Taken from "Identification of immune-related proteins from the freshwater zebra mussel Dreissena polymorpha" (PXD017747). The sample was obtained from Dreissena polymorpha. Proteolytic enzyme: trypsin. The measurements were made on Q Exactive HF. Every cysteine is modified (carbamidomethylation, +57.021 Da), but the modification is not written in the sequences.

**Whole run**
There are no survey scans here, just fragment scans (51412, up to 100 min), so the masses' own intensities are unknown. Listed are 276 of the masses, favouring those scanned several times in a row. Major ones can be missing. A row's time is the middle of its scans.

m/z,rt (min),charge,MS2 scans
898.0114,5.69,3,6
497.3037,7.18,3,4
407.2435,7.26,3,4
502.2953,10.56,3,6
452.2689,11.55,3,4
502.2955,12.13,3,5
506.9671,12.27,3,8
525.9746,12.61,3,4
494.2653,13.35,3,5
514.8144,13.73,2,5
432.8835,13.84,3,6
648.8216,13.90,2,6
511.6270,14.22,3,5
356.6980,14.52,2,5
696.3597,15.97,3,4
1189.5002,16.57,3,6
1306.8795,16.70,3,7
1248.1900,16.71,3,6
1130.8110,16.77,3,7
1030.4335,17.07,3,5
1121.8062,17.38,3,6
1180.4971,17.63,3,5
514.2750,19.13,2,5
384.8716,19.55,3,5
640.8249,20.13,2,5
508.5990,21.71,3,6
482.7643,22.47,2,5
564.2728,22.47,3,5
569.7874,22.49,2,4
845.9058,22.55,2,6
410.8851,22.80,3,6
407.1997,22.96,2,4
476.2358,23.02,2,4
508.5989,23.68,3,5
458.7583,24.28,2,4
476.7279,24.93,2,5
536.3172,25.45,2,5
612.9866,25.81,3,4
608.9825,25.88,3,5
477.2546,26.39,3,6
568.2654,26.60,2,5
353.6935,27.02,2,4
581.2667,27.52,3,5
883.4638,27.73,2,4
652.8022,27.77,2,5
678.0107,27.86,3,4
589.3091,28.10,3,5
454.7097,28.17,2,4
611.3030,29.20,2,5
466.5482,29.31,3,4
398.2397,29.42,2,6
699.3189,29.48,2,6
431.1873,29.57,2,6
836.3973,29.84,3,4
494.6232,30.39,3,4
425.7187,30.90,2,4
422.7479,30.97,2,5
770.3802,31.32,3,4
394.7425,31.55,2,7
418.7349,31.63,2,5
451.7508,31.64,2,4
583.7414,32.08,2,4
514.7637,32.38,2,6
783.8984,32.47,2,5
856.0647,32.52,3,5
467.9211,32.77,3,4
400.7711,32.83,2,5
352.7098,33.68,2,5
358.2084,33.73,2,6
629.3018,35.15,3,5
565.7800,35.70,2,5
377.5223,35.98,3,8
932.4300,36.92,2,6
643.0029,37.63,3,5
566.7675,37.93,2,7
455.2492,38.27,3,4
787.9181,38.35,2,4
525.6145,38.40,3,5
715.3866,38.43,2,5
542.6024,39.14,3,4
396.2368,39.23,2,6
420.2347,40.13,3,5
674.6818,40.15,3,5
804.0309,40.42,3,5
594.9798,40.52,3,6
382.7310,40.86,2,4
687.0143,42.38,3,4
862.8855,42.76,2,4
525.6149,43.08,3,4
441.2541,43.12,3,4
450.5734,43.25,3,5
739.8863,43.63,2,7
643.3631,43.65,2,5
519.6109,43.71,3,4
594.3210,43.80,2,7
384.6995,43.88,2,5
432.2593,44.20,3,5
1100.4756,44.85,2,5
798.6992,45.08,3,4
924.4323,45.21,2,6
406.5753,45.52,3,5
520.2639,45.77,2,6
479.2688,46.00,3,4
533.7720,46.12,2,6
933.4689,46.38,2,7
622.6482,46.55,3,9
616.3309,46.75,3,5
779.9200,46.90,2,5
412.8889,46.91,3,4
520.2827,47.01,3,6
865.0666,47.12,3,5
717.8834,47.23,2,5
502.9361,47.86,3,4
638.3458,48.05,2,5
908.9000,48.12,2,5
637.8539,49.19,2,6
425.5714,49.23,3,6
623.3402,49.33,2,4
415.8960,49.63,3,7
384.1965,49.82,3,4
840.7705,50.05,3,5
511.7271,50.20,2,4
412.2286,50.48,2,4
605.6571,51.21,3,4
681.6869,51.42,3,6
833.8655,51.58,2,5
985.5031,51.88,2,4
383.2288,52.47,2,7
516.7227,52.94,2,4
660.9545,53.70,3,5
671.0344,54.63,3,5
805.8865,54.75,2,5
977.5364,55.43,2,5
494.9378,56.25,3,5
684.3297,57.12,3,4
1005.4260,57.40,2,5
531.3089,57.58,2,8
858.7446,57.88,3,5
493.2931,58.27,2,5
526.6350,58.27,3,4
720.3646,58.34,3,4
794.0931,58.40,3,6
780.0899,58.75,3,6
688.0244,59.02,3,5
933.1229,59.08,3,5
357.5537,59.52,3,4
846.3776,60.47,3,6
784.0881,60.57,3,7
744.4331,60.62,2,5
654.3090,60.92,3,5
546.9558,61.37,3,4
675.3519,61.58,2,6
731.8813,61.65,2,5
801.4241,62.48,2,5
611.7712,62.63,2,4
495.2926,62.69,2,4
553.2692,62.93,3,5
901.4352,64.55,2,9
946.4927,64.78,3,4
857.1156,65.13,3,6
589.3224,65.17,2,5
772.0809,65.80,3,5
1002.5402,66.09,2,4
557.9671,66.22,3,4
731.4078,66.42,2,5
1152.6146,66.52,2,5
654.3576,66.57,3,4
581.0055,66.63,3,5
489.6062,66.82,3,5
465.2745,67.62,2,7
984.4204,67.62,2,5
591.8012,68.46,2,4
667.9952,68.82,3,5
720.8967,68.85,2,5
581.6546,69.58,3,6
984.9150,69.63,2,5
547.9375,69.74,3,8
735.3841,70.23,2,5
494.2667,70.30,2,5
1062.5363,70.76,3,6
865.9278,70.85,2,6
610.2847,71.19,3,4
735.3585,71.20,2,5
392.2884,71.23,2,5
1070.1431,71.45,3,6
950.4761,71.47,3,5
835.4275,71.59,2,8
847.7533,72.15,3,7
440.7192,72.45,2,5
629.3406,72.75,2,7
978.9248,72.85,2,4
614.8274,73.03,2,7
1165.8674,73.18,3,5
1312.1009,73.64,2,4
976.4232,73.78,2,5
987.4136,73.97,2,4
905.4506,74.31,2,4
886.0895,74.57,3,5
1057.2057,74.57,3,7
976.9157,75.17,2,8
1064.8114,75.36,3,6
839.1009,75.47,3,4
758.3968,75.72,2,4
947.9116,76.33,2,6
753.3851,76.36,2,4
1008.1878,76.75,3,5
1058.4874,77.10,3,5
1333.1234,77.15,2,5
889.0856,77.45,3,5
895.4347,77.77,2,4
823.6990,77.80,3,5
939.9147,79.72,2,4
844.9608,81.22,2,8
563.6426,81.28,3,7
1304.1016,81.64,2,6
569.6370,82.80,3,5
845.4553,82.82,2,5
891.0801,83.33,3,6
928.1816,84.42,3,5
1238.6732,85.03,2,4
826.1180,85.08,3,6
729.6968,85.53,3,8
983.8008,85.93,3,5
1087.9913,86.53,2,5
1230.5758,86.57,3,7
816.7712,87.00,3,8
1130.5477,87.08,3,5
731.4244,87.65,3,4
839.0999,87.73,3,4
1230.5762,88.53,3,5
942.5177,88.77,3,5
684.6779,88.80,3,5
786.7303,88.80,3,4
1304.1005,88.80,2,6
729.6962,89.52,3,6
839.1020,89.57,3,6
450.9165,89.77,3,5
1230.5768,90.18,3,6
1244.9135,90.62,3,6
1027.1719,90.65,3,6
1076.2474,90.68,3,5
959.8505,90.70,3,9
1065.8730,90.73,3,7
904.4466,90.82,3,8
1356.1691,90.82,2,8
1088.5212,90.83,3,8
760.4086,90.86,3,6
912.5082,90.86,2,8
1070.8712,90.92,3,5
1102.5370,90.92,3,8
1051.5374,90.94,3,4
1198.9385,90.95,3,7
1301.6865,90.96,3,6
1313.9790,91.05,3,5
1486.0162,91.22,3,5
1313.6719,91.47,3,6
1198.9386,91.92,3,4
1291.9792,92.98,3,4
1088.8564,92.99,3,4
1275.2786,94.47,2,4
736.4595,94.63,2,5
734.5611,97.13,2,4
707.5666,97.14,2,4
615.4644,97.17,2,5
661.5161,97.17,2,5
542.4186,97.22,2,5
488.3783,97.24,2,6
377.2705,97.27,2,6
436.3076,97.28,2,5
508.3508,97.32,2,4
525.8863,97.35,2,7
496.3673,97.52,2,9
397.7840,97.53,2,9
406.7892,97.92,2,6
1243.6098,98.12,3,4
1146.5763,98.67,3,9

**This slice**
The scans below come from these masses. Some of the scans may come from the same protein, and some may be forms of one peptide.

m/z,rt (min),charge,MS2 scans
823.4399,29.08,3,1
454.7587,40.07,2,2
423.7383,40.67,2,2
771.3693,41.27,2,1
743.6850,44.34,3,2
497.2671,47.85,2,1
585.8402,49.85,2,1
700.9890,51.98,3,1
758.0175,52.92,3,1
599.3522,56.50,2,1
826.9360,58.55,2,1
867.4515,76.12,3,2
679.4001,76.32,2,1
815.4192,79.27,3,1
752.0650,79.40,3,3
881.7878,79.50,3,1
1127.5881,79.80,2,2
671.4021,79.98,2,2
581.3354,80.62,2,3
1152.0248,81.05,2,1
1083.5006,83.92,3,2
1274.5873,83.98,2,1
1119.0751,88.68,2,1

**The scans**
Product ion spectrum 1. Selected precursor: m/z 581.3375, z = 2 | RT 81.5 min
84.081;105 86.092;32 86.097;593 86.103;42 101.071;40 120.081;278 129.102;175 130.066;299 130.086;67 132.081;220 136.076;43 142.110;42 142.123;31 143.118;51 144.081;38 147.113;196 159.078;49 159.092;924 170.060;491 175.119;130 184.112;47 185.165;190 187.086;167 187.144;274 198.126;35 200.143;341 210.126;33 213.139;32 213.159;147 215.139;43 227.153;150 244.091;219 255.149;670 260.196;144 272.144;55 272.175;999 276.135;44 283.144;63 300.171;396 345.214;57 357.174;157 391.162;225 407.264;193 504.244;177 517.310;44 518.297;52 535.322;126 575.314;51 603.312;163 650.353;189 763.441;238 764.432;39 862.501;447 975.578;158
What each peak is: y1 +K (147.113); y2 +I (260.196); y3 +F (407.264); y4 +Q (535.322); y5 +D (650.353); y6 +I (763.441); y7 +V (862.501); y8 +L (975.578); b2 +WL (300.171); y1-H2O (129.102); y1-NH3 (130.086); y4-H2O (517.310); y4-NH3 (518.297); a2 (272.175); internal-LV-CO (185.165); internal-LV (213.159); internal-DQ (244.091); internal-QF (276.135); internal-IDQ (357.174); internal-DQF (391.162); internal-IDQF (504.244); immonium K-NH3 (84.081); immonium L/I (86.097); immonium Q (101.071); immonium F (120.081); immonium W (159.092)
Proposed peptides:
1. WLVIDQFIK (0.99)

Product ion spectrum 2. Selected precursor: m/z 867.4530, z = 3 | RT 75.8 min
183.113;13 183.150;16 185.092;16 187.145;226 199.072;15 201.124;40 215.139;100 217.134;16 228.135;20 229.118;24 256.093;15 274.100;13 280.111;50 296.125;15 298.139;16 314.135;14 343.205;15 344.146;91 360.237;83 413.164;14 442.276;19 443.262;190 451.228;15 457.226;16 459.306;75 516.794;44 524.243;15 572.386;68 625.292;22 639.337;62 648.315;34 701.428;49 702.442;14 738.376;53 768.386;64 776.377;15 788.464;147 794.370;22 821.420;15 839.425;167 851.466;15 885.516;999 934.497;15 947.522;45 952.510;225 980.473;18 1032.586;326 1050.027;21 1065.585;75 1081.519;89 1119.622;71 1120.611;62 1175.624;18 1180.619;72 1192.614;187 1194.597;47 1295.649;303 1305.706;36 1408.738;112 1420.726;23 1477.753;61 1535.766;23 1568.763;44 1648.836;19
What each peak is: y3 +GKR (360.237); y4 +V (459.306); y5 +I (572.386); y6 +E (701.428); y7 +S (788.464); y8 +P (885.516); y8^2 (443.262); y9 +F (1032.586); y9^2 (516.794); y10 +C (1192.614); y11 +L (1305.706); y12 +D (1420.726); y13 +D (1535.766); y14 +L (1648.836); y18^2 (1050.027); b2 +TL (215.139); b6 (639.337); b7 +E (768.386); b8 +A (839.425); b9 +I (952.510); b10 +L (1065.585); b11 +D (1180.619); b12 +D (1295.649); b13 +L (1408.738); b14 +C (1568.763); y3-NH3 (343.205); y4-NH3 (442.276); b8-H2O (821.420); b9-H2O (934.497); a2 (187.145); internal-PS (185.092); internal-LD-CO (201.124); internal-LD (229.118); internal-PSE-H2O (296.125); internal-PSE (314.135); internal-LDD (344.146); internal-HEAI (451.228)
Proposed peptides:
1. TLTSVHEAILDDLCFPSEIVGKR (0.99)

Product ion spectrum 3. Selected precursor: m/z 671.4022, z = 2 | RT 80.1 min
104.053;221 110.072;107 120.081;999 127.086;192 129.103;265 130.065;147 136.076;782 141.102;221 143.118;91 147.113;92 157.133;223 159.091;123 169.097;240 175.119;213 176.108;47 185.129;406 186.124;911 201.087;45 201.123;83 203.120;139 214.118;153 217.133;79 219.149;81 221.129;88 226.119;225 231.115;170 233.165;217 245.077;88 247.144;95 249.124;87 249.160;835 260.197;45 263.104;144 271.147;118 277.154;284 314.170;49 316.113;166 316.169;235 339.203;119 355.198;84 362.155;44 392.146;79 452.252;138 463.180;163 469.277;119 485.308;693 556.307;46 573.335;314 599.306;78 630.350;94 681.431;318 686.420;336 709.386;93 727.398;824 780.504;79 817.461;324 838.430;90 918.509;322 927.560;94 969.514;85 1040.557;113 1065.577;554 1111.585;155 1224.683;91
What each peak is: y1 +K (147.113); y2 +L (260.197); y4 +PQ (485.308); y6 +PV (681.431); y7 +V (780.504); y8 +F (927.560); b2 +AI (185.129); b3 +M (316.169); y1-H2O (129.103); b10-NH3 (1065.577); a2 (157.133); internal-PQL (339.203); immonium M (104.053); immonium F (120.081)
Proposed peptides:
1. AIMVFVPVPQLK (0.99)

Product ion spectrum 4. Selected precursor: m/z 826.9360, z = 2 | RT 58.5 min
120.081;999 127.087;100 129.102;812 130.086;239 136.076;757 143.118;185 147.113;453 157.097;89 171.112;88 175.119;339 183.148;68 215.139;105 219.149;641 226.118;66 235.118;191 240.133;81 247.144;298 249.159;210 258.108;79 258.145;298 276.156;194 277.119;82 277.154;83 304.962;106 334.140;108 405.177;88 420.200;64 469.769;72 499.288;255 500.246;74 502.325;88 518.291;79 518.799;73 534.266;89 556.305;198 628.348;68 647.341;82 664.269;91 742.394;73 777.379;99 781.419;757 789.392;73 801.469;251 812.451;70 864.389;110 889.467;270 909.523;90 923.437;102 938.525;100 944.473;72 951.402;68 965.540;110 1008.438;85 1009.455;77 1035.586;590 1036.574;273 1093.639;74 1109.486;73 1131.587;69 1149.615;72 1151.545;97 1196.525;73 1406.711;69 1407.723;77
What each peak is: y1 +K (147.113); y2 +E (276.156); y4 +LL (502.325); y7 +AID (801.469); y8 +H (938.525); y8^2 (469.769); y9 +P (1035.586); y9^2 (518.291); y10 +N (1149.615); y13 +EGA (1406.711); b2 +VF (247.144); b9 (923.437); b11 +ID (1151.545); y1-H2O (129.102); y1-NH3 (130.086); y2-H2O (258.145); a2 (219.149); internal-EGA (258.108); internal-FEG (334.140); internal-FEGA (405.177); internal-ANPH (420.200); internal-PHAID (534.266); immonium F (120.081); y13+i (1407.723)
Proposed peptides:
1. VFEGANPHAIDLLEK (0.99)

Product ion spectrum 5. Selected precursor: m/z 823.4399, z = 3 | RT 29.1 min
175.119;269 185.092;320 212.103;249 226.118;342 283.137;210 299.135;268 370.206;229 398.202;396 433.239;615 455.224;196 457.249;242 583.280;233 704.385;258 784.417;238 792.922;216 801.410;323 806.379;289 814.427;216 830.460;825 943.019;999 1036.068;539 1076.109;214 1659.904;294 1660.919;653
What each peak is: y4 (433.239); y16 (1659.904); y16^2 (830.460); y18^2 +PQ (943.019); b2 +SP (185.092); b3 +N (299.135); b4 +V (398.202); b5 +G (455.224); b6 +Q (583.280); a4 (370.206); internal-PN (212.103); internal-QP (226.118); internal-GQP (283.137); y16+i (1660.919)
Proposed peptides:
1. SPNVGQPQPSPAKRPLPAPDTGQK as its M+1 isotope (0.90)

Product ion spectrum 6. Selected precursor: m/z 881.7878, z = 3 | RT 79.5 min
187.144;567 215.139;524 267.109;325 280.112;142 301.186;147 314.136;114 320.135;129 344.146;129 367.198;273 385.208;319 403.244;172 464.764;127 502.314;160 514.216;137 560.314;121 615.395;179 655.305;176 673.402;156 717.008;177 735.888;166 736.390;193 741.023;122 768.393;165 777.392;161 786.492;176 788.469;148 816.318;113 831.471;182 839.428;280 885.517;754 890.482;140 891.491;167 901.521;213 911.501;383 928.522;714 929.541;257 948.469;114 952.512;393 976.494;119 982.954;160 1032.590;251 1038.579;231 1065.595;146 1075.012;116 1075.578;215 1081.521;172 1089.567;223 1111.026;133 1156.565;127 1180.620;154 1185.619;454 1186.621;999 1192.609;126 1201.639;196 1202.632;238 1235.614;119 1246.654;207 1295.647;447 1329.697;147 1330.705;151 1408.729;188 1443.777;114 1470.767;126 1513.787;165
Against scan 2, the neutral mass is about 43.00 Da heavier. Shared peaks include that scan's b2, b7, b8, b9, b10, b11, b12 and b13. Shifted by that mass: that scan's y3 to 403.244, y4 to 502.314, y5 to 615.395, y7 to 831.471, y8 to 928.522.
What each peak is: y3 +GK[Carbamyl]R (403.244); y4 +V (502.314); y5 +I (615.395); y7 +SE (831.471); y8 +P (928.522); y8^2 (464.764); y10 +CF (1235.614); b2 +TL (215.139); b7 (768.393); b8 +A (839.428); b9 +I (952.512); b10 +L (1065.595); b11 +D (1180.620); b12 +D (1295.647); b13 +L (1408.729); y8-NH3 (911.501); y11-H2O (1330.705); b4-H2O (385.208); a2 (187.144); internal-PSE (314.136); internal-LDD (344.146)
Proposed peptides:
1. TLTSVHEAILDDLCFPSEIVGK[Carbamyl]R (0.90)

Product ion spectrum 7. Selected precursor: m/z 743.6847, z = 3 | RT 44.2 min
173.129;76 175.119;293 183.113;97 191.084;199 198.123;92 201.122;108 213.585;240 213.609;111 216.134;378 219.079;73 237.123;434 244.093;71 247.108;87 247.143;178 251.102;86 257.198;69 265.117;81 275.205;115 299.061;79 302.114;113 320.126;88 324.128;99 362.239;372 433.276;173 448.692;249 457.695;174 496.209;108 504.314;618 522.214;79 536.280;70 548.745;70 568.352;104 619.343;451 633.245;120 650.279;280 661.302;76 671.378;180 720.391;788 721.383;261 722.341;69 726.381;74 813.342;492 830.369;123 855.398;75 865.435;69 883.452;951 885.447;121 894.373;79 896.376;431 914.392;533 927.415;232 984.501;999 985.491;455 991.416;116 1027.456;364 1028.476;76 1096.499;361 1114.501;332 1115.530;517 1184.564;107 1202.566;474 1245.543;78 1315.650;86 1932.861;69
What each peak is: y2 +KK (275.205); y3 +S (362.239); y4 +A (433.276); y5 +A (504.314); y6 +D (619.343); y7 +T (720.391); y8 +Y (883.452); y9 +T (984.501); y10 +M (1115.530); y11 +S (1202.566); y12 +L (1315.650); b4 (522.214); b5 +Q (650.279); b6 +Y (813.342); b7 +T (914.392); b7^2 (457.695); b8 +L (1027.456); b9 +S (1114.501); b10 +M (1245.543); y2-H2O (257.198); y8-H2O (865.435); y11-H2O (1184.564); b5-NH3 (633.245); b7-H2O (896.376); b7-H2O^2 (448.692); b9-H2O (1096.499); b9-H2O^2 (548.745); internal-LS-CO (173.129); internal-LS-H2O (183.113); internal-SM-CO (191.084); internal-SK-H2O (198.123); internal-LS (201.122); internal-SK (216.134); internal-SM (219.079); internal-YT-CO (237.123); internal-DQ (244.093); internal-YT-H2O (247.108); internal-YT (265.117); internal-SMT-H2O (302.114); internal-SMT (320.126)
Proposed peptides:
1. KYDDQYTLSMTYTDAASKK (0.99)

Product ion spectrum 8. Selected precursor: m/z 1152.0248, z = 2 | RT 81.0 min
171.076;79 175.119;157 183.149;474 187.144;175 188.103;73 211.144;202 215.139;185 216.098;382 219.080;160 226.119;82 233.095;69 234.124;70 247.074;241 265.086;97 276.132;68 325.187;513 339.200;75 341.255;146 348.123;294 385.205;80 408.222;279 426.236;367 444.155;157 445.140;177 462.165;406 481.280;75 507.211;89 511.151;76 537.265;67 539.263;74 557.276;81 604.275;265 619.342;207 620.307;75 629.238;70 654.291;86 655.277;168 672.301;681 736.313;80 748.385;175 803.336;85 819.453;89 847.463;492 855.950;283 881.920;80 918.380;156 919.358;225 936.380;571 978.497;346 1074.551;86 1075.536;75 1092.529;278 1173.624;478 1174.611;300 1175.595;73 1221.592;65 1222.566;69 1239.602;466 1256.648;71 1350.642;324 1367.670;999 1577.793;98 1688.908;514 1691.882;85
What each peak is: y2 +MD (265.086); y4 +MD (511.151); y8 (936.380); b3 +KLV (341.255); b5 +YD (619.342); b6 +E (748.385); b7 +V (847.463); b8 +M (978.497); b9 +N (1092.529); b10 +F (1239.602); b10^2 (620.307); b11 +Q (1367.670); b13 +PI (1577.793); y2-H2O (247.074); y8-H2O (918.380); y8-NH3 (919.358); b10-H2O (1221.592); b10-NH3 (1222.566); b11-NH3 (1350.642); internal-PIN (325.187); internal-QPI (339.200); internal-TMD (348.123); internal-PINT (426.236); internal-NTMD (462.165); internal-VYDE (507.211); internal-PINTM (557.276); internal-PINTMD (672.301)
Proposed peptides:
1. KLVYDEVMNFQPINTMDMD (0.99)

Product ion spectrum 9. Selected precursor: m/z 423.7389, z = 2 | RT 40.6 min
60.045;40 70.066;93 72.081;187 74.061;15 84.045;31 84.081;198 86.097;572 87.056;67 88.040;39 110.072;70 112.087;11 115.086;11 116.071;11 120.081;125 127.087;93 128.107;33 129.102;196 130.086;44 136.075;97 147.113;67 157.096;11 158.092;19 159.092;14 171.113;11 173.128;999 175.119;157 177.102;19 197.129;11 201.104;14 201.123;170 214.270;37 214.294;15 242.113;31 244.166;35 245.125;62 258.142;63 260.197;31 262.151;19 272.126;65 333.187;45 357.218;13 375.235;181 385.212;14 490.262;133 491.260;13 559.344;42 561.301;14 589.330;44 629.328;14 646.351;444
What each peak is: y1 +R (175.119); y2 +S (262.151); y3 +I (375.235); y4 +D (490.262); y5 +V (589.330); y6 +G (646.351); b2 +SL (201.123); b3 +G (258.142); y1-NH3 (158.092); y2-NH3 (245.125); y6-NH3 (629.328); a1 (60.045); a2 (173.128); internal-GV-CO (129.102); internal-GV (157.096); internal-LG (171.113); internal-GVD (272.126); immonium V (72.081); immonium L/I (86.097); immonium D (88.040); immonium R-NH3 (112.087)
Proposed peptides:
1. SLGVDISR (0.99)

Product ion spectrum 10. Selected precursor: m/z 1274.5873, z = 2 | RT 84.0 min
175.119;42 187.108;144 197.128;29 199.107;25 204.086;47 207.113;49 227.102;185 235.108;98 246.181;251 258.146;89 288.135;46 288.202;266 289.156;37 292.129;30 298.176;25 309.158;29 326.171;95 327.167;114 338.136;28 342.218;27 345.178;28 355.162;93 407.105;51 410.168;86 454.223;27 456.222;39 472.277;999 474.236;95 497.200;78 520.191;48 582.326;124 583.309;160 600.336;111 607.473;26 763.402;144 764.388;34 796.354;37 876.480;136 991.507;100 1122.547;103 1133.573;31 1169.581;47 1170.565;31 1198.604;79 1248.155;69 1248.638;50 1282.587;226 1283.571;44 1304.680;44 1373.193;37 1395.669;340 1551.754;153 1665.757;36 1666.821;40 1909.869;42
What each peak is: y2 +VK (246.181); y4 +PE (472.277); y5 +Q (600.336); y6 +Y (763.402); y7 +L (876.480); y8 +D (991.507); y9 +M (1122.547); y10 +C (1282.587); y11 +L (1395.669); y13 +GV (1551.754); y16 +DEN (1909.869); b2 +SV (187.108); b3 +A (258.146); b4 +S (345.178); y5-H2O (582.326); y5-NH3 (583.309); b4-H2O (327.167); b5-H2O (474.236); internal-PE-CO (199.107); internal-SF-CO (207.113); internal-PE (227.102); internal-SF (235.108); internal-YQ (292.129); internal-PEV (326.171); internal-QPE (355.162); internal-CMD (407.105); internal-FFD (410.168); internal-SFFD (497.200); internal-LCMD (520.191)
Proposed peptides:
1. SVASFFDENGVLCMDLYQPEVK (0.99)

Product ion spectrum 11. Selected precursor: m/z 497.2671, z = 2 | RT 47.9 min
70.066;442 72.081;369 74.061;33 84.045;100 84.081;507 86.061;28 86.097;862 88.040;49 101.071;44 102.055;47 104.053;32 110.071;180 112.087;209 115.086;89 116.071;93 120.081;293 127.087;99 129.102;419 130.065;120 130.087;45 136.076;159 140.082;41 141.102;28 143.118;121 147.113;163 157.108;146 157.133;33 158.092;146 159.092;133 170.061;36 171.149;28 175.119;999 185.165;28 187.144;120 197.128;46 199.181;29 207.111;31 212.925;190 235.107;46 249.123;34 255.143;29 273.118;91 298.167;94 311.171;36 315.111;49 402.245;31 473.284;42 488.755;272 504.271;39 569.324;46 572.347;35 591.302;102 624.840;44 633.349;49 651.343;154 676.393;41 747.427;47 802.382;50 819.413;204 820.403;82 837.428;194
What each peak is: y1 +R (175.119); y4 +TLD (504.271); y5 +F (651.343); y6 +W (837.428); b4 (591.302); b6 +LD (819.413); y1-H2O (157.108); y1-NH3 (158.092); y2-NH3 (273.118); y6-NH3 (820.403); b6-NH3 (802.382); precursor-NH3^2 (488.755); internal-FT (249.123); immonium T (74.061); immonium L/I (86.097); immonium D (88.040); immonium R-NH3 (112.087); immonium F (120.081); immonium W (159.092)
Proposed peptides:
1. RWFTLDR (0.98)

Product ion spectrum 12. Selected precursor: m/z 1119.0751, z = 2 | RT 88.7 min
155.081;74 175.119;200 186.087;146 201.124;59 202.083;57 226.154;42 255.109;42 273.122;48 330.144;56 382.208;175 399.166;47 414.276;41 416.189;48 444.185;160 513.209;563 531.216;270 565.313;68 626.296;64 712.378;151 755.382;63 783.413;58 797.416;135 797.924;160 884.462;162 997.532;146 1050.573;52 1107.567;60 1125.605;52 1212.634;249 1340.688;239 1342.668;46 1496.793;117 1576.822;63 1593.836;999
What each peak is: y1 +R (175.119); y4 +NLY (565.313); y5 +F (712.378); y6 +A (783.413); y7 +T (884.462); y8 +L (997.532); y9 +Q (1125.605); y10 +S (1212.634); y11 +Q (1340.688); y13 +GV (1496.793); y14 +P (1593.836); y14^2 (797.416); b3 +[Gln->pyro-Glu]-QFA (330.144); b4 +N (444.185); b5 +S (531.216); y14-NH3 (1576.822); b5-H2O (513.209); b6-H2O (626.296); a4 (416.189); internal-PG (155.081); internal-AN (186.087); internal-SL (201.124); internal-NS (202.083); internal-PGVQ (382.208); y14^2+i (797.924)
Proposed peptides:
1. [Gln->pyro-Glu]-QFANSLPGVQSQLTAFNLYR (0.99)

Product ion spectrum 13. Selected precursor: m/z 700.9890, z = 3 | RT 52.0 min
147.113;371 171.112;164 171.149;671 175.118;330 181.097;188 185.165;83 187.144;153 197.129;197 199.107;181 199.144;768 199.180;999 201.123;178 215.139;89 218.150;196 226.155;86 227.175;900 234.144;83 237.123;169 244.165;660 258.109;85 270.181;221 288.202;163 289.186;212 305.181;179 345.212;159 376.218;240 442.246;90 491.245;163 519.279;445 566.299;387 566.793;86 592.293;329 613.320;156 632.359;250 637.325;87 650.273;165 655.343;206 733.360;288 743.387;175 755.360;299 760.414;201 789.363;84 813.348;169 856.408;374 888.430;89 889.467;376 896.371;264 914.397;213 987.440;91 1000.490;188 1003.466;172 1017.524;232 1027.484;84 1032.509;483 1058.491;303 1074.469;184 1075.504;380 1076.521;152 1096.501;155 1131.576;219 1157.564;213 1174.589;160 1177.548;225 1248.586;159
Compared with scan 7, this peptide measures about 128.09 Da lighter. Shared peaks include that scan's b5, b6 and b7. Shifted by that mass: that scan's y2 to 147.113 (y1 here), y4 to 305.181 (y3 here), y5 to 376.218 (y4 here), y6 to 491.245 (y5 here), y7 to 592.293 (y6 here).
What each peak is: y1 +K (147.113); y2 +S (234.144); y3 +A (305.181); y4 +A (376.218); y5 +D (491.245); y6 +T (592.293); y7 +Y (755.360); y8 +T (856.408); y9 +M (987.440); y10 +S (1074.469); b5 (650.273); b6 +Y (813.348); b7 +T (914.397); b8 +L (1027.484); y5-H2O^2 (237.123); b7-H2O (896.371); b9-H2O (1096.501); internal-DAA (258.109)
Proposed peptides:
1. KYDDQYTLSMTYTDAASK (0.99)

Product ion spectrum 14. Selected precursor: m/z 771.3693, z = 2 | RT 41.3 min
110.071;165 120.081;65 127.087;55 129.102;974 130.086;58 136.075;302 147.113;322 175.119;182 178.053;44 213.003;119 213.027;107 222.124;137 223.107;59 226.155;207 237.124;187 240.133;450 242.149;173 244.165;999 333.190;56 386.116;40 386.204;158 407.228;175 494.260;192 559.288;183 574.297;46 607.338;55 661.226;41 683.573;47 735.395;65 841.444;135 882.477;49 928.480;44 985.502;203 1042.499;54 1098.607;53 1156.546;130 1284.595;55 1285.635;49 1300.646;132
What each peak is: y1 +K (147.113); y2 +P (244.165); y3 +Y (407.228); y4 +S (494.260); y5 +I (607.338); y6 +Q (735.395); y7 +F (882.477); y8 +C (1042.499); y9 +N (1156.546); y10 +Q (1284.595); b3 +EKQ (386.204); y1-H2O (129.102); y1-NH3 (130.086); y2-H2O (226.155); b2-H2O (240.133); internal-QI (242.149); immonium F (120.081); immonium Y (136.075)
Proposed peptides:
1. EKQNCFQISYPK (0.90)

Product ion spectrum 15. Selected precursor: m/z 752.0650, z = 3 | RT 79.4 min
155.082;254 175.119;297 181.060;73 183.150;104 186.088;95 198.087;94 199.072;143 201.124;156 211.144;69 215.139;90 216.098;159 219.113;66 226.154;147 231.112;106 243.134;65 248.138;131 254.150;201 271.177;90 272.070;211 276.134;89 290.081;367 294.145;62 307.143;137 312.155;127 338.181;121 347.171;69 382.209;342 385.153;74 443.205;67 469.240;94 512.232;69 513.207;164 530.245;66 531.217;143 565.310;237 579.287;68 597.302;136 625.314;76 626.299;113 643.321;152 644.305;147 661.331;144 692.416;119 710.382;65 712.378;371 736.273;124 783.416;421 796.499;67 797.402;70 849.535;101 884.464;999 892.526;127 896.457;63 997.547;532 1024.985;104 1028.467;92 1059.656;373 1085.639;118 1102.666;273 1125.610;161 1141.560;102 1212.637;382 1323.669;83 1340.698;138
Relative to scan 12, the neutral mass is about 17.04 Da heavier. The peaks in common include that scan's y4, y5, y6, y7, y8, y9, y10 and y11.
What each peak is: y1 +R (175.119); y2 +Y (338.181); y4 +NL (565.310); y5 +F (712.378); y6 +A (783.416); y7 +T (884.464); y8 +L (997.547); y9 +Q (1125.610); y10 +S (1212.637); y11 +Q (1340.698); b2 +QF (276.134); b3 +A (347.171); b6 +NSL (661.331); y11-NH3 (1323.669); b4-H2O (443.205); b5-NH3 (531.217); b6-H2O (643.321); b6-NH3 (644.305); b8-H2O (797.402); b9-H2O (896.457); a2 (248.138); internal-PG (155.082); internal-LP-CO (183.150); internal-AN (186.088); internal-QS-H2O (198.087); internal-SL (201.124); internal-LP (211.144); internal-LT (215.139); internal-QS (216.098); internal-FA (219.113); internal-PGV (254.150); internal-PGVQ (382.209); internal-PGVQS (469.240); internal-PGVQSQ (597.302)
Proposed peptides:
1. QFANSLPGVQSQLTAFNLYR (0.90)

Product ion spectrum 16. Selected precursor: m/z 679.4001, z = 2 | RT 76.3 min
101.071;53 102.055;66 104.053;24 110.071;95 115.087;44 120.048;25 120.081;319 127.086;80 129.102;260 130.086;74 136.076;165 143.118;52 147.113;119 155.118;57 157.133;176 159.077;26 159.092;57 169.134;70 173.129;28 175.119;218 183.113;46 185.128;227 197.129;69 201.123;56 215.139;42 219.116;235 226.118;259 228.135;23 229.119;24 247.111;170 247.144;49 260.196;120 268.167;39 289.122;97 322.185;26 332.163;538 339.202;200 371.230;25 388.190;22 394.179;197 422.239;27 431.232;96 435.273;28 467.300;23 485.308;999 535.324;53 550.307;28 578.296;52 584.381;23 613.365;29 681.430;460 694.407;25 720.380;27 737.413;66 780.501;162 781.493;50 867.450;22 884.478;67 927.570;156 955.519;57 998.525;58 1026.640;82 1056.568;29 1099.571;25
Against scan 3, the neutral mass is about 16.00 Da heavier. Shared peaks include scan 3's b2, y1, y2, y4, y6, y7 and y8. Shifted by that mass: scan 3's b3 to 332.163.
What each peak is: y1 +K (147.113); y2 +L (260.196); y4 +PQ (485.308); y5 +V (584.381); y6 +P (681.430); y7 +V (780.501); y8 +F (927.570); y9 +V (1026.640); b2 +AI (185.128); b3 +M[Oxidation] (332.163); b4 +V (431.232); b5 +F (578.296); y1-H2O (129.102); y1-NH3 (130.086); y3-NH3 (371.230); y4-H2O (467.300); b3-CH4SO (268.167); a2 (157.133); a5 (550.307); internal-VP-CO (169.134); internal-VP (197.129); internal-M[Oxidation]V-CO (219.116); internal-PQ (226.118); internal-M[Oxidation]V (247.111); internal-VF (247.144); internal-PQL (339.202); internal-M[Oxidation]VF (394.179); internal-PVPQ (422.239); internal-PVPQL (535.324); immonium Q (101.071); immonium M (104.053); immonium F (120.081)
Proposed peptides:
1. AIM[Oxidation]VFVPVPQLK (0.99)

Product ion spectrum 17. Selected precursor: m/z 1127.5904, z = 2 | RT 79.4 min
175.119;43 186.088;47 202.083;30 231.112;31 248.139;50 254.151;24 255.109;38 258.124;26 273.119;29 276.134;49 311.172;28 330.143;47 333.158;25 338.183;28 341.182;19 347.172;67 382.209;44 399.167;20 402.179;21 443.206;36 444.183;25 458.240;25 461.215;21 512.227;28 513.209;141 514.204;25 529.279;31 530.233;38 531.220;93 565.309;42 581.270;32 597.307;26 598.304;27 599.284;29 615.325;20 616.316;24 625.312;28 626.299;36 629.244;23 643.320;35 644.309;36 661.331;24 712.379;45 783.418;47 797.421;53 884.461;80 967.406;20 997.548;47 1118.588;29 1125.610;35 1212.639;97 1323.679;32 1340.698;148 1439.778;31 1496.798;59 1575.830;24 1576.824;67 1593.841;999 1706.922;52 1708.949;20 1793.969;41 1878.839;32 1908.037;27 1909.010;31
The same neutral mass as scan 15, in a different charge state and at about the same time. Recurring here: that scan's y4, y5, y6, y7, y8, y9, y10 and y11.
What each peak is: y1 +R (175.119); y2 +Y (338.183); y4 +NL (565.309); y5 +F (712.379); y6 +A (783.418); y7 +T (884.461); y8 +L (997.548); y9 +Q (1125.610); y10 +S (1212.639); y11 +Q (1340.698); y12 +V (1439.778); y13 +G (1496.798); y14 +P (1593.841); y14^2 (797.421); y15 +L (1706.922); y16 +S (1793.969); b2 +QF (276.134); b3 +A (347.172); b4 +N (461.215); b6 +SL (661.331); y10-NH3^2 (598.304); y11-NH3 (1323.679); y14-H2O (1575.830); y14-NH3 (1576.824); b2-H2O (258.124); b3-NH3 (330.143); b4-H2O (443.206); b5-H2O (530.233); b5-NH3 (531.220); b6-H2O (643.320); b6-NH3 (644.309); a2 (248.139); precursor-H2O^2 (1118.588); internal-AN (186.088); internal-NS (202.083); internal-PGV (254.151); internal-ANS-H2O (255.109); internal-ANS (273.119); internal-FAN (333.158); internal-PGVQ (382.209)
Proposed peptides:
1. QFANSLPGVQSQLTAFNLYR (0.99)

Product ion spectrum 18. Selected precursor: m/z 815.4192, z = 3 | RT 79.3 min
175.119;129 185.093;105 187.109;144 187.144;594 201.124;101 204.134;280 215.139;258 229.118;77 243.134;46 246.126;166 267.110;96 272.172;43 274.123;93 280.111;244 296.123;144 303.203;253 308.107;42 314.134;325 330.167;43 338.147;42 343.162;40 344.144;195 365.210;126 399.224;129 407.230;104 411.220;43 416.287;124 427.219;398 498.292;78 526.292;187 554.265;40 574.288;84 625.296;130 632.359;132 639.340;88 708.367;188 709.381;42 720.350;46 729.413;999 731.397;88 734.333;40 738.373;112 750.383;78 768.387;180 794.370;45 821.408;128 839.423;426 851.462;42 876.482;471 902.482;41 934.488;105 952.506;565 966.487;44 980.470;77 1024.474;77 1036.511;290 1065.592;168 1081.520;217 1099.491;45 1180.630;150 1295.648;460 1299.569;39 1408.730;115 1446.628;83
Against scan 2, the neutral mass is about 156.10 Da lighter. Shared peaks include scan 2's b6, b7, b8, b9, b10, b11, b12 and b13. Moved by the same mass: scan 2's y3 to 204.134 (y2 here), y4 to 303.203 (y3 here), y5 to 416.287 (y4 here), y7 to 632.359 (y6 here), y8 to 729.413 (y7 here).
What each peak is: y2 +GK (204.134); y3 +V (303.203); y4 +I (416.287); y6 +SE (632.359); y7 +P (729.413); y7^2 (365.210); y8 +F (876.482); y9 +C (1036.511); b2 +TL (215.139); b6 (639.340); b7 +E (768.387); b8 +A (839.423); b9 +I (952.506); b10 +L (1065.592); b11 +D (1180.630); b12 +D (1295.648); b13 +L (1408.730); y2-NH3 (187.109); b7-H2O (750.383); b8-H2O (821.408); a2 (187.144); internal-PS (185.093); internal-LD-CO (201.124); internal-LD (229.118); internal-EI (243.134); internal-LC-CO (246.126); internal-HE (267.110); internal-LC (274.123); internal-CF-CO (280.111); internal-PSE-H2O (296.123); internal-CF (308.107); internal-PSE (314.134); internal-SEI (330.167); internal-HEA (338.147); internal-LDD (344.144); internal-EIVG (399.224); internal-PSEI (427.219)
Proposed peptides:
1. TLTSVHEAILDDLCFPSEIVGK (0.99)

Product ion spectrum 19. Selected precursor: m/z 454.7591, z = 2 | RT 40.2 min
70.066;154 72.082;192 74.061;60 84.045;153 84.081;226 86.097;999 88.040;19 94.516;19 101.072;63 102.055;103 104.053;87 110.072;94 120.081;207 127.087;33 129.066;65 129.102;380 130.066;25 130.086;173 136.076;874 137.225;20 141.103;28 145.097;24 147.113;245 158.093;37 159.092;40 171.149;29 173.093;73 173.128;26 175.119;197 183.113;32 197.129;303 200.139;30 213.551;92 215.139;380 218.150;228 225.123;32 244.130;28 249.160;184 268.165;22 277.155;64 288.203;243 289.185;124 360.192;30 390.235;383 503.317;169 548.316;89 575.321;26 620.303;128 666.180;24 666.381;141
What each peak is: y1 +K (147.113); y2 +A (218.150); y3 +A (289.185); y4 +T (390.235); y5 +I (503.317); y6 +Y (666.381); y1-H2O (129.102); y1-NH3 (130.086); y2-H2O (200.139); b2-H2O (225.123); a1 (102.055); a2 (215.139); internal-TA-CO (145.097); internal-TA (173.093); internal-TAA (244.130); internal-LY-CO (249.160); internal-LY (277.155); immonium T (74.061); immonium E-H2O (84.045); immonium K-NH3 (84.081); immonium L/I (86.097); immonium Y (136.076)
Proposed peptides:
1. ELYITAAK (0.99)

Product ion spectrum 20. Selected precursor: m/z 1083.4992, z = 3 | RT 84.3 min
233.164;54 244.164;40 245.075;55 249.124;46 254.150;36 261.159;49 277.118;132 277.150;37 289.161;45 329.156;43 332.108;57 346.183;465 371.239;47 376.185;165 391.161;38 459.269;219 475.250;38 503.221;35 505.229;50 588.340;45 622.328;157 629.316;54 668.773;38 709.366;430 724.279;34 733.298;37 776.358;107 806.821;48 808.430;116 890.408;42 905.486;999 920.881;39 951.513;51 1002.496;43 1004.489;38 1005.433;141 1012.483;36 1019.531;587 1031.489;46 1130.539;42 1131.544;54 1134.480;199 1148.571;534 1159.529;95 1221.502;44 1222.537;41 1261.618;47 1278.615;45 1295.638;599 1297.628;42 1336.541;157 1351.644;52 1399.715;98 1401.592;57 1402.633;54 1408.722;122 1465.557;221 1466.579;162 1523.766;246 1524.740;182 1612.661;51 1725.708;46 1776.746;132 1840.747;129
What each peak is: y3 +GGR (289.161); y4 +G (346.183); y5 +I (459.269); y6 +Y (622.328); y7 +S (709.366); y8 +V (808.430); y9 +P (905.486); y10 +N (1019.531); y11 +E (1148.571); y12 +F (1295.638); y13 +L (1408.722); y14 +D (1523.766); b3 +TIR (371.239); b5 +EE (629.316); b6 +M[Oxidation] (776.358); b7 +N (890.408); b8 +D (1005.433); b8^2 (503.221); b9 +E (1134.480); b10 +S (1221.502); b11 +D (1336.541); b11^2 (668.773); b12 +E (1465.557); b12^2 (733.298); b13 +F (1612.661); b13^2 (806.821); b14 +L (1725.708); b15 +D (1840.747); b15^2 (920.881); y4-NH3 (329.156); y10-NH3 (1002.496); y11-H2O (1130.539); y11-NH3 (1131.544); y12-NH3 (1278.615); b12-H2O^2 (724.279); b15-CH4SO (1776.746); internal-FL-CO (233.164); internal-DE (245.075); internal-EF-CO (249.124); internal-FL (261.159); internal-EF (277.118); internal-DES (332.108); internal-FLD (376.185); internal-FEN (391.161); internal-DEFL (505.229)
Proposed peptides:
1. TIREEM[Oxidation]NDESDEFLDLFENPVSYIGGGR (0.99)

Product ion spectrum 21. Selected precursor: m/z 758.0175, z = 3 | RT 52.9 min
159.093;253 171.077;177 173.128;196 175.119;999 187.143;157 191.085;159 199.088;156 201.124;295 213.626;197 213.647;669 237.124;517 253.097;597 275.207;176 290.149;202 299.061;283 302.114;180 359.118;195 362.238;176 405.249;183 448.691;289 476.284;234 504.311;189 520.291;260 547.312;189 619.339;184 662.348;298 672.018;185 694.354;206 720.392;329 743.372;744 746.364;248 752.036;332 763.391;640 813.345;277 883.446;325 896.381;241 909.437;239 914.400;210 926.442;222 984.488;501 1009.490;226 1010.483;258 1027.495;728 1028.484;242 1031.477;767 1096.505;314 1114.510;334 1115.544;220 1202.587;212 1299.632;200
Relative to scan 7, this peptide measures about 43.00 Da heavier. Recurring here: scan 7's b6, b7 and b9. Shifted by that mass: scan 7's y4 to 476.284, y5 to 547.312, y6 to 662.348, y7 to 763.391, y8 to 926.442.
What each peak is: y3 +SK[Carbamyl]K (405.249); y4 +A (476.284); y5 +A (547.312); y6 +D (662.348); y7 +T (763.391); y8 +Y (926.442); y9 +T (1027.495); b6 (813.345); b7 +T (914.400); b9 +LS (1114.510); y7-NH3 (746.364); y8-NH3 (909.437); y9-H2O (1009.490); y9-NH3 (1010.483); b4-NH3^2 (253.097); b7-H2O (896.381); b7-H2O^2 (448.691); b9-H2O (1096.505); internal-DDQ (359.118)
Proposed peptides:
1. KYDDQYTLSMTYTDAASK[Carbamyl]K (0.70)
2. KYDDQYTLSMTYTDAASKK[Carbamyl] (0.15)
These differ only in where the modification sits.

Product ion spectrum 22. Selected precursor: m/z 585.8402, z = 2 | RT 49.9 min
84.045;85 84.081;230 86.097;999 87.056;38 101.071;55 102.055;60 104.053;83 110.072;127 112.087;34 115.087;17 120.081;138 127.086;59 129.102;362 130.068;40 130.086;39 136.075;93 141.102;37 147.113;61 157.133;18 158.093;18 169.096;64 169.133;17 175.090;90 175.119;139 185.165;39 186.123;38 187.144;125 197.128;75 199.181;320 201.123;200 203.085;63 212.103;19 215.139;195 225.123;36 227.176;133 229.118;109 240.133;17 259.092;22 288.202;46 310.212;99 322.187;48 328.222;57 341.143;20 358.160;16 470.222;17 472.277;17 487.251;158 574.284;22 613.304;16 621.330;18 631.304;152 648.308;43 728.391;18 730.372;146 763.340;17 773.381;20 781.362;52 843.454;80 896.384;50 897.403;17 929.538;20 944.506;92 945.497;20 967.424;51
What each peak is: y1 +K (147.113); y4 +PNE (487.251); y5 +S (574.284); y6 +G (631.304); y7 +V (730.372); y8 +L (843.454); y9 +T (944.506); b2 +IL (227.176); b3 +T (328.222); y1-H2O (129.102); y1-NH3 (130.086); y4-NH3 (470.222); b3-H2O (310.212); a2 (199.181); internal-LT-CO (187.144); internal-LT-H2O (197.128); internal-PN (212.103); internal-LT (215.139); internal-PNE (341.143); immonium E-H2O (84.045); immonium K-NH3 (84.081); immonium L/I (86.097); immonium N (87.056); immonium E (102.055)
Proposed peptides:
1. ILTLVGSPNEK (0.99)

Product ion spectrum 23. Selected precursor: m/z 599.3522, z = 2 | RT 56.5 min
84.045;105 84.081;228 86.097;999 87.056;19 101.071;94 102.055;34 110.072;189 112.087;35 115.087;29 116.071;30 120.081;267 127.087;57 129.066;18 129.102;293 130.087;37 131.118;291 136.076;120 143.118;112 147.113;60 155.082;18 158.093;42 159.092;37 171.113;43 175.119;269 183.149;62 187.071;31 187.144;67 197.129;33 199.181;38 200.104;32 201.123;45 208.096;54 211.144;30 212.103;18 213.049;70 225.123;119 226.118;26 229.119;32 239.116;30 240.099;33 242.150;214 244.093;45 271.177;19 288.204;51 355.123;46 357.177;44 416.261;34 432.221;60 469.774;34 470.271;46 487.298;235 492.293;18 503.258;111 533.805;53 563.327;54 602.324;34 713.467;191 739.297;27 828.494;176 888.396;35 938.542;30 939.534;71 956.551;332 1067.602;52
What each peak is: y1 +R (175.119); y2 +I (288.204); y3 +Q (416.261); y4 +A (487.298); y6 +LI (713.467); y7 +D (828.494); y8 +Q (956.551); b2 +LQ (242.150); y1-NH3 (158.093); y2-NH3 (271.177); y4-NH3 (470.271); y8-H2O (938.542); y8-NH3 (939.534); y8-H2O^2 (469.774); y9-H2O^2 (533.805); b2-NH3 (225.123); internal-AQ (200.104); internal-DL-CO (201.123); internal-DL (229.119); internal-QD (244.093); internal-QDL (357.177); immonium Q-NH3 (84.045); immonium L/I (86.097); immonium Q (101.071); immonium R-NH3 (112.087)
Proposed peptides:
1. LQQDLIAQIR (0.99)

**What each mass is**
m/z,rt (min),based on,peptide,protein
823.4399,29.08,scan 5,SPNVGQPQPSPAKRPLPAPDTGQK as its M+1 isotope,C2 domain-containing protein (A0A9D4M0X9)
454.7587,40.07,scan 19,ELYITAAK,40S ribosomal protein S7 (A0A9D3YB52)
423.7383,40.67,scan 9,SLGVDISR,Uncharacterized protein (A0A9D4LRI0)
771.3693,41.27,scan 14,EKQNCFQISYPK,Uncharacterized protein (A0A9D4LRI0)
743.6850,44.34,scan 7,KYDDQYTLSMTYTDAASKK,Signal peptidase complex subunit 2 (A0A9D4M7G4)
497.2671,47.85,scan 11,RWFTLDR,Uncharacterized protein (A0A9D4LRI0)
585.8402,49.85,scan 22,ILTLVGSPNEK,mitogen-activated protein kinase (A0A9D4JU70)
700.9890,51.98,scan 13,KYDDQYTLSMTYTDAASK,Signal peptidase complex subunit 2 (A0A9D4M7G4)
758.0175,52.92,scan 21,KYDDQYTLSMTYTDAASK[Carbamyl]K (site uncertain),Signal peptidase complex subunit 2 (A0A9D4M7G4)
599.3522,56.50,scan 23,LQQDLIAQIR,C2 domain-containing protein (A0A9D4M0X9)
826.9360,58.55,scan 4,VFEGANPHAIDLLEK,mitogen-activated protein kinase (A0A9D4JU70)
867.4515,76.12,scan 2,TLTSVHEAILDDLCFPSEIVGKR,40S ribosomal protein S7 (A0A9D3YB52)
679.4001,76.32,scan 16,AIM[Oxidation]VFVPVPQLK,40S ribosomal protein S7 (A0A9D3YB52)
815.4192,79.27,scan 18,TLTSVHEAILDDLCFPSEIVGK,40S ribosomal protein S7 (A0A9D3YB52)
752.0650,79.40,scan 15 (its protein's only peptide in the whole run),QFANSLPGVQSQLTAFNLYR,Uncharacterized protein (A0A9D4LFT4) (rests on one peptide)
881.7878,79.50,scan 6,TLTSVHEAILDDLCFPSEIVGK[Carbamyl]R,40S ribosomal protein S7 (A0A9D3YB52)
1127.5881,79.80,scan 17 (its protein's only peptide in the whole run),QFANSLPGVQSQLTAFNLYR,Uncharacterized protein (A0A9D4LFT4) (rests on one peptide)
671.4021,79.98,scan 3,AIMVFVPVPQLK,40S ribosomal protein S7 (A0A9D3YB52)
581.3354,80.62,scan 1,WLVIDQFIK,C2 domain-containing protein (A0A9D4M0X9)
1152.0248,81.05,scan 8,KLVYDEVMNFQPINTMDMD,mitogen-activated protein kinase (A0A9D4JU70)
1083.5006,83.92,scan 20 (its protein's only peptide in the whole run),TIREEM[Oxidation]NDESDEFLDLFENPVSYIGGGR,Uncharacterized protein (A0A9D4RML5) (rests on one peptide)
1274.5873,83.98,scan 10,SVASFFDENGVLCMDLYQPEVK,Signal peptidase complex subunit 2 (A0A9D4M7G4)
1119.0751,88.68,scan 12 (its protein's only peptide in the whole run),[Gln->pyro-Glu]-QFANSLPGVQSQLTAFNLYR,Uncharacterized protein (A0A9D4LFT4) (rests on one peptide)

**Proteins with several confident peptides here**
- Scans 1, 5 and 23: 3 peptides of C2 domain-containing protein (DPMN_030489, A0A9D4M0X9). These scans cover residues 176-199, 301-310 and 527-535 of its 665 residues.
- Scans 2, 3, 6, 16, 18 and 19: 4 peptides of 40S ribosomal protein S7 (DPMN_084510, A0A9D3YB52). These scans cover residues 42-49, 58-69 and 120-142 of its 190 residues.
- Scans 4, 8 and 22: 3 peptides of mitogen-activated protein kinase (DPMN_122133, A0A9D4JU70). These scans cover residues 238-248, 276-290 and 342-360 of its 360 residues.
- Scans 7, 10, 13 and 21: 3 peptides of Signal peptidase complex subunit 2 (DPMN_033680, A0A9D4M7G4). These scans cover residues 138-156 and 165-186 of its 198 residues.
- Scans 9, 11 and 14: 3 peptides of Uncharacterized protein (DPMN_026635, A0A9D4LRI0). These scans cover residues 51-58, 190-201 and 272-278 of its 371 residues.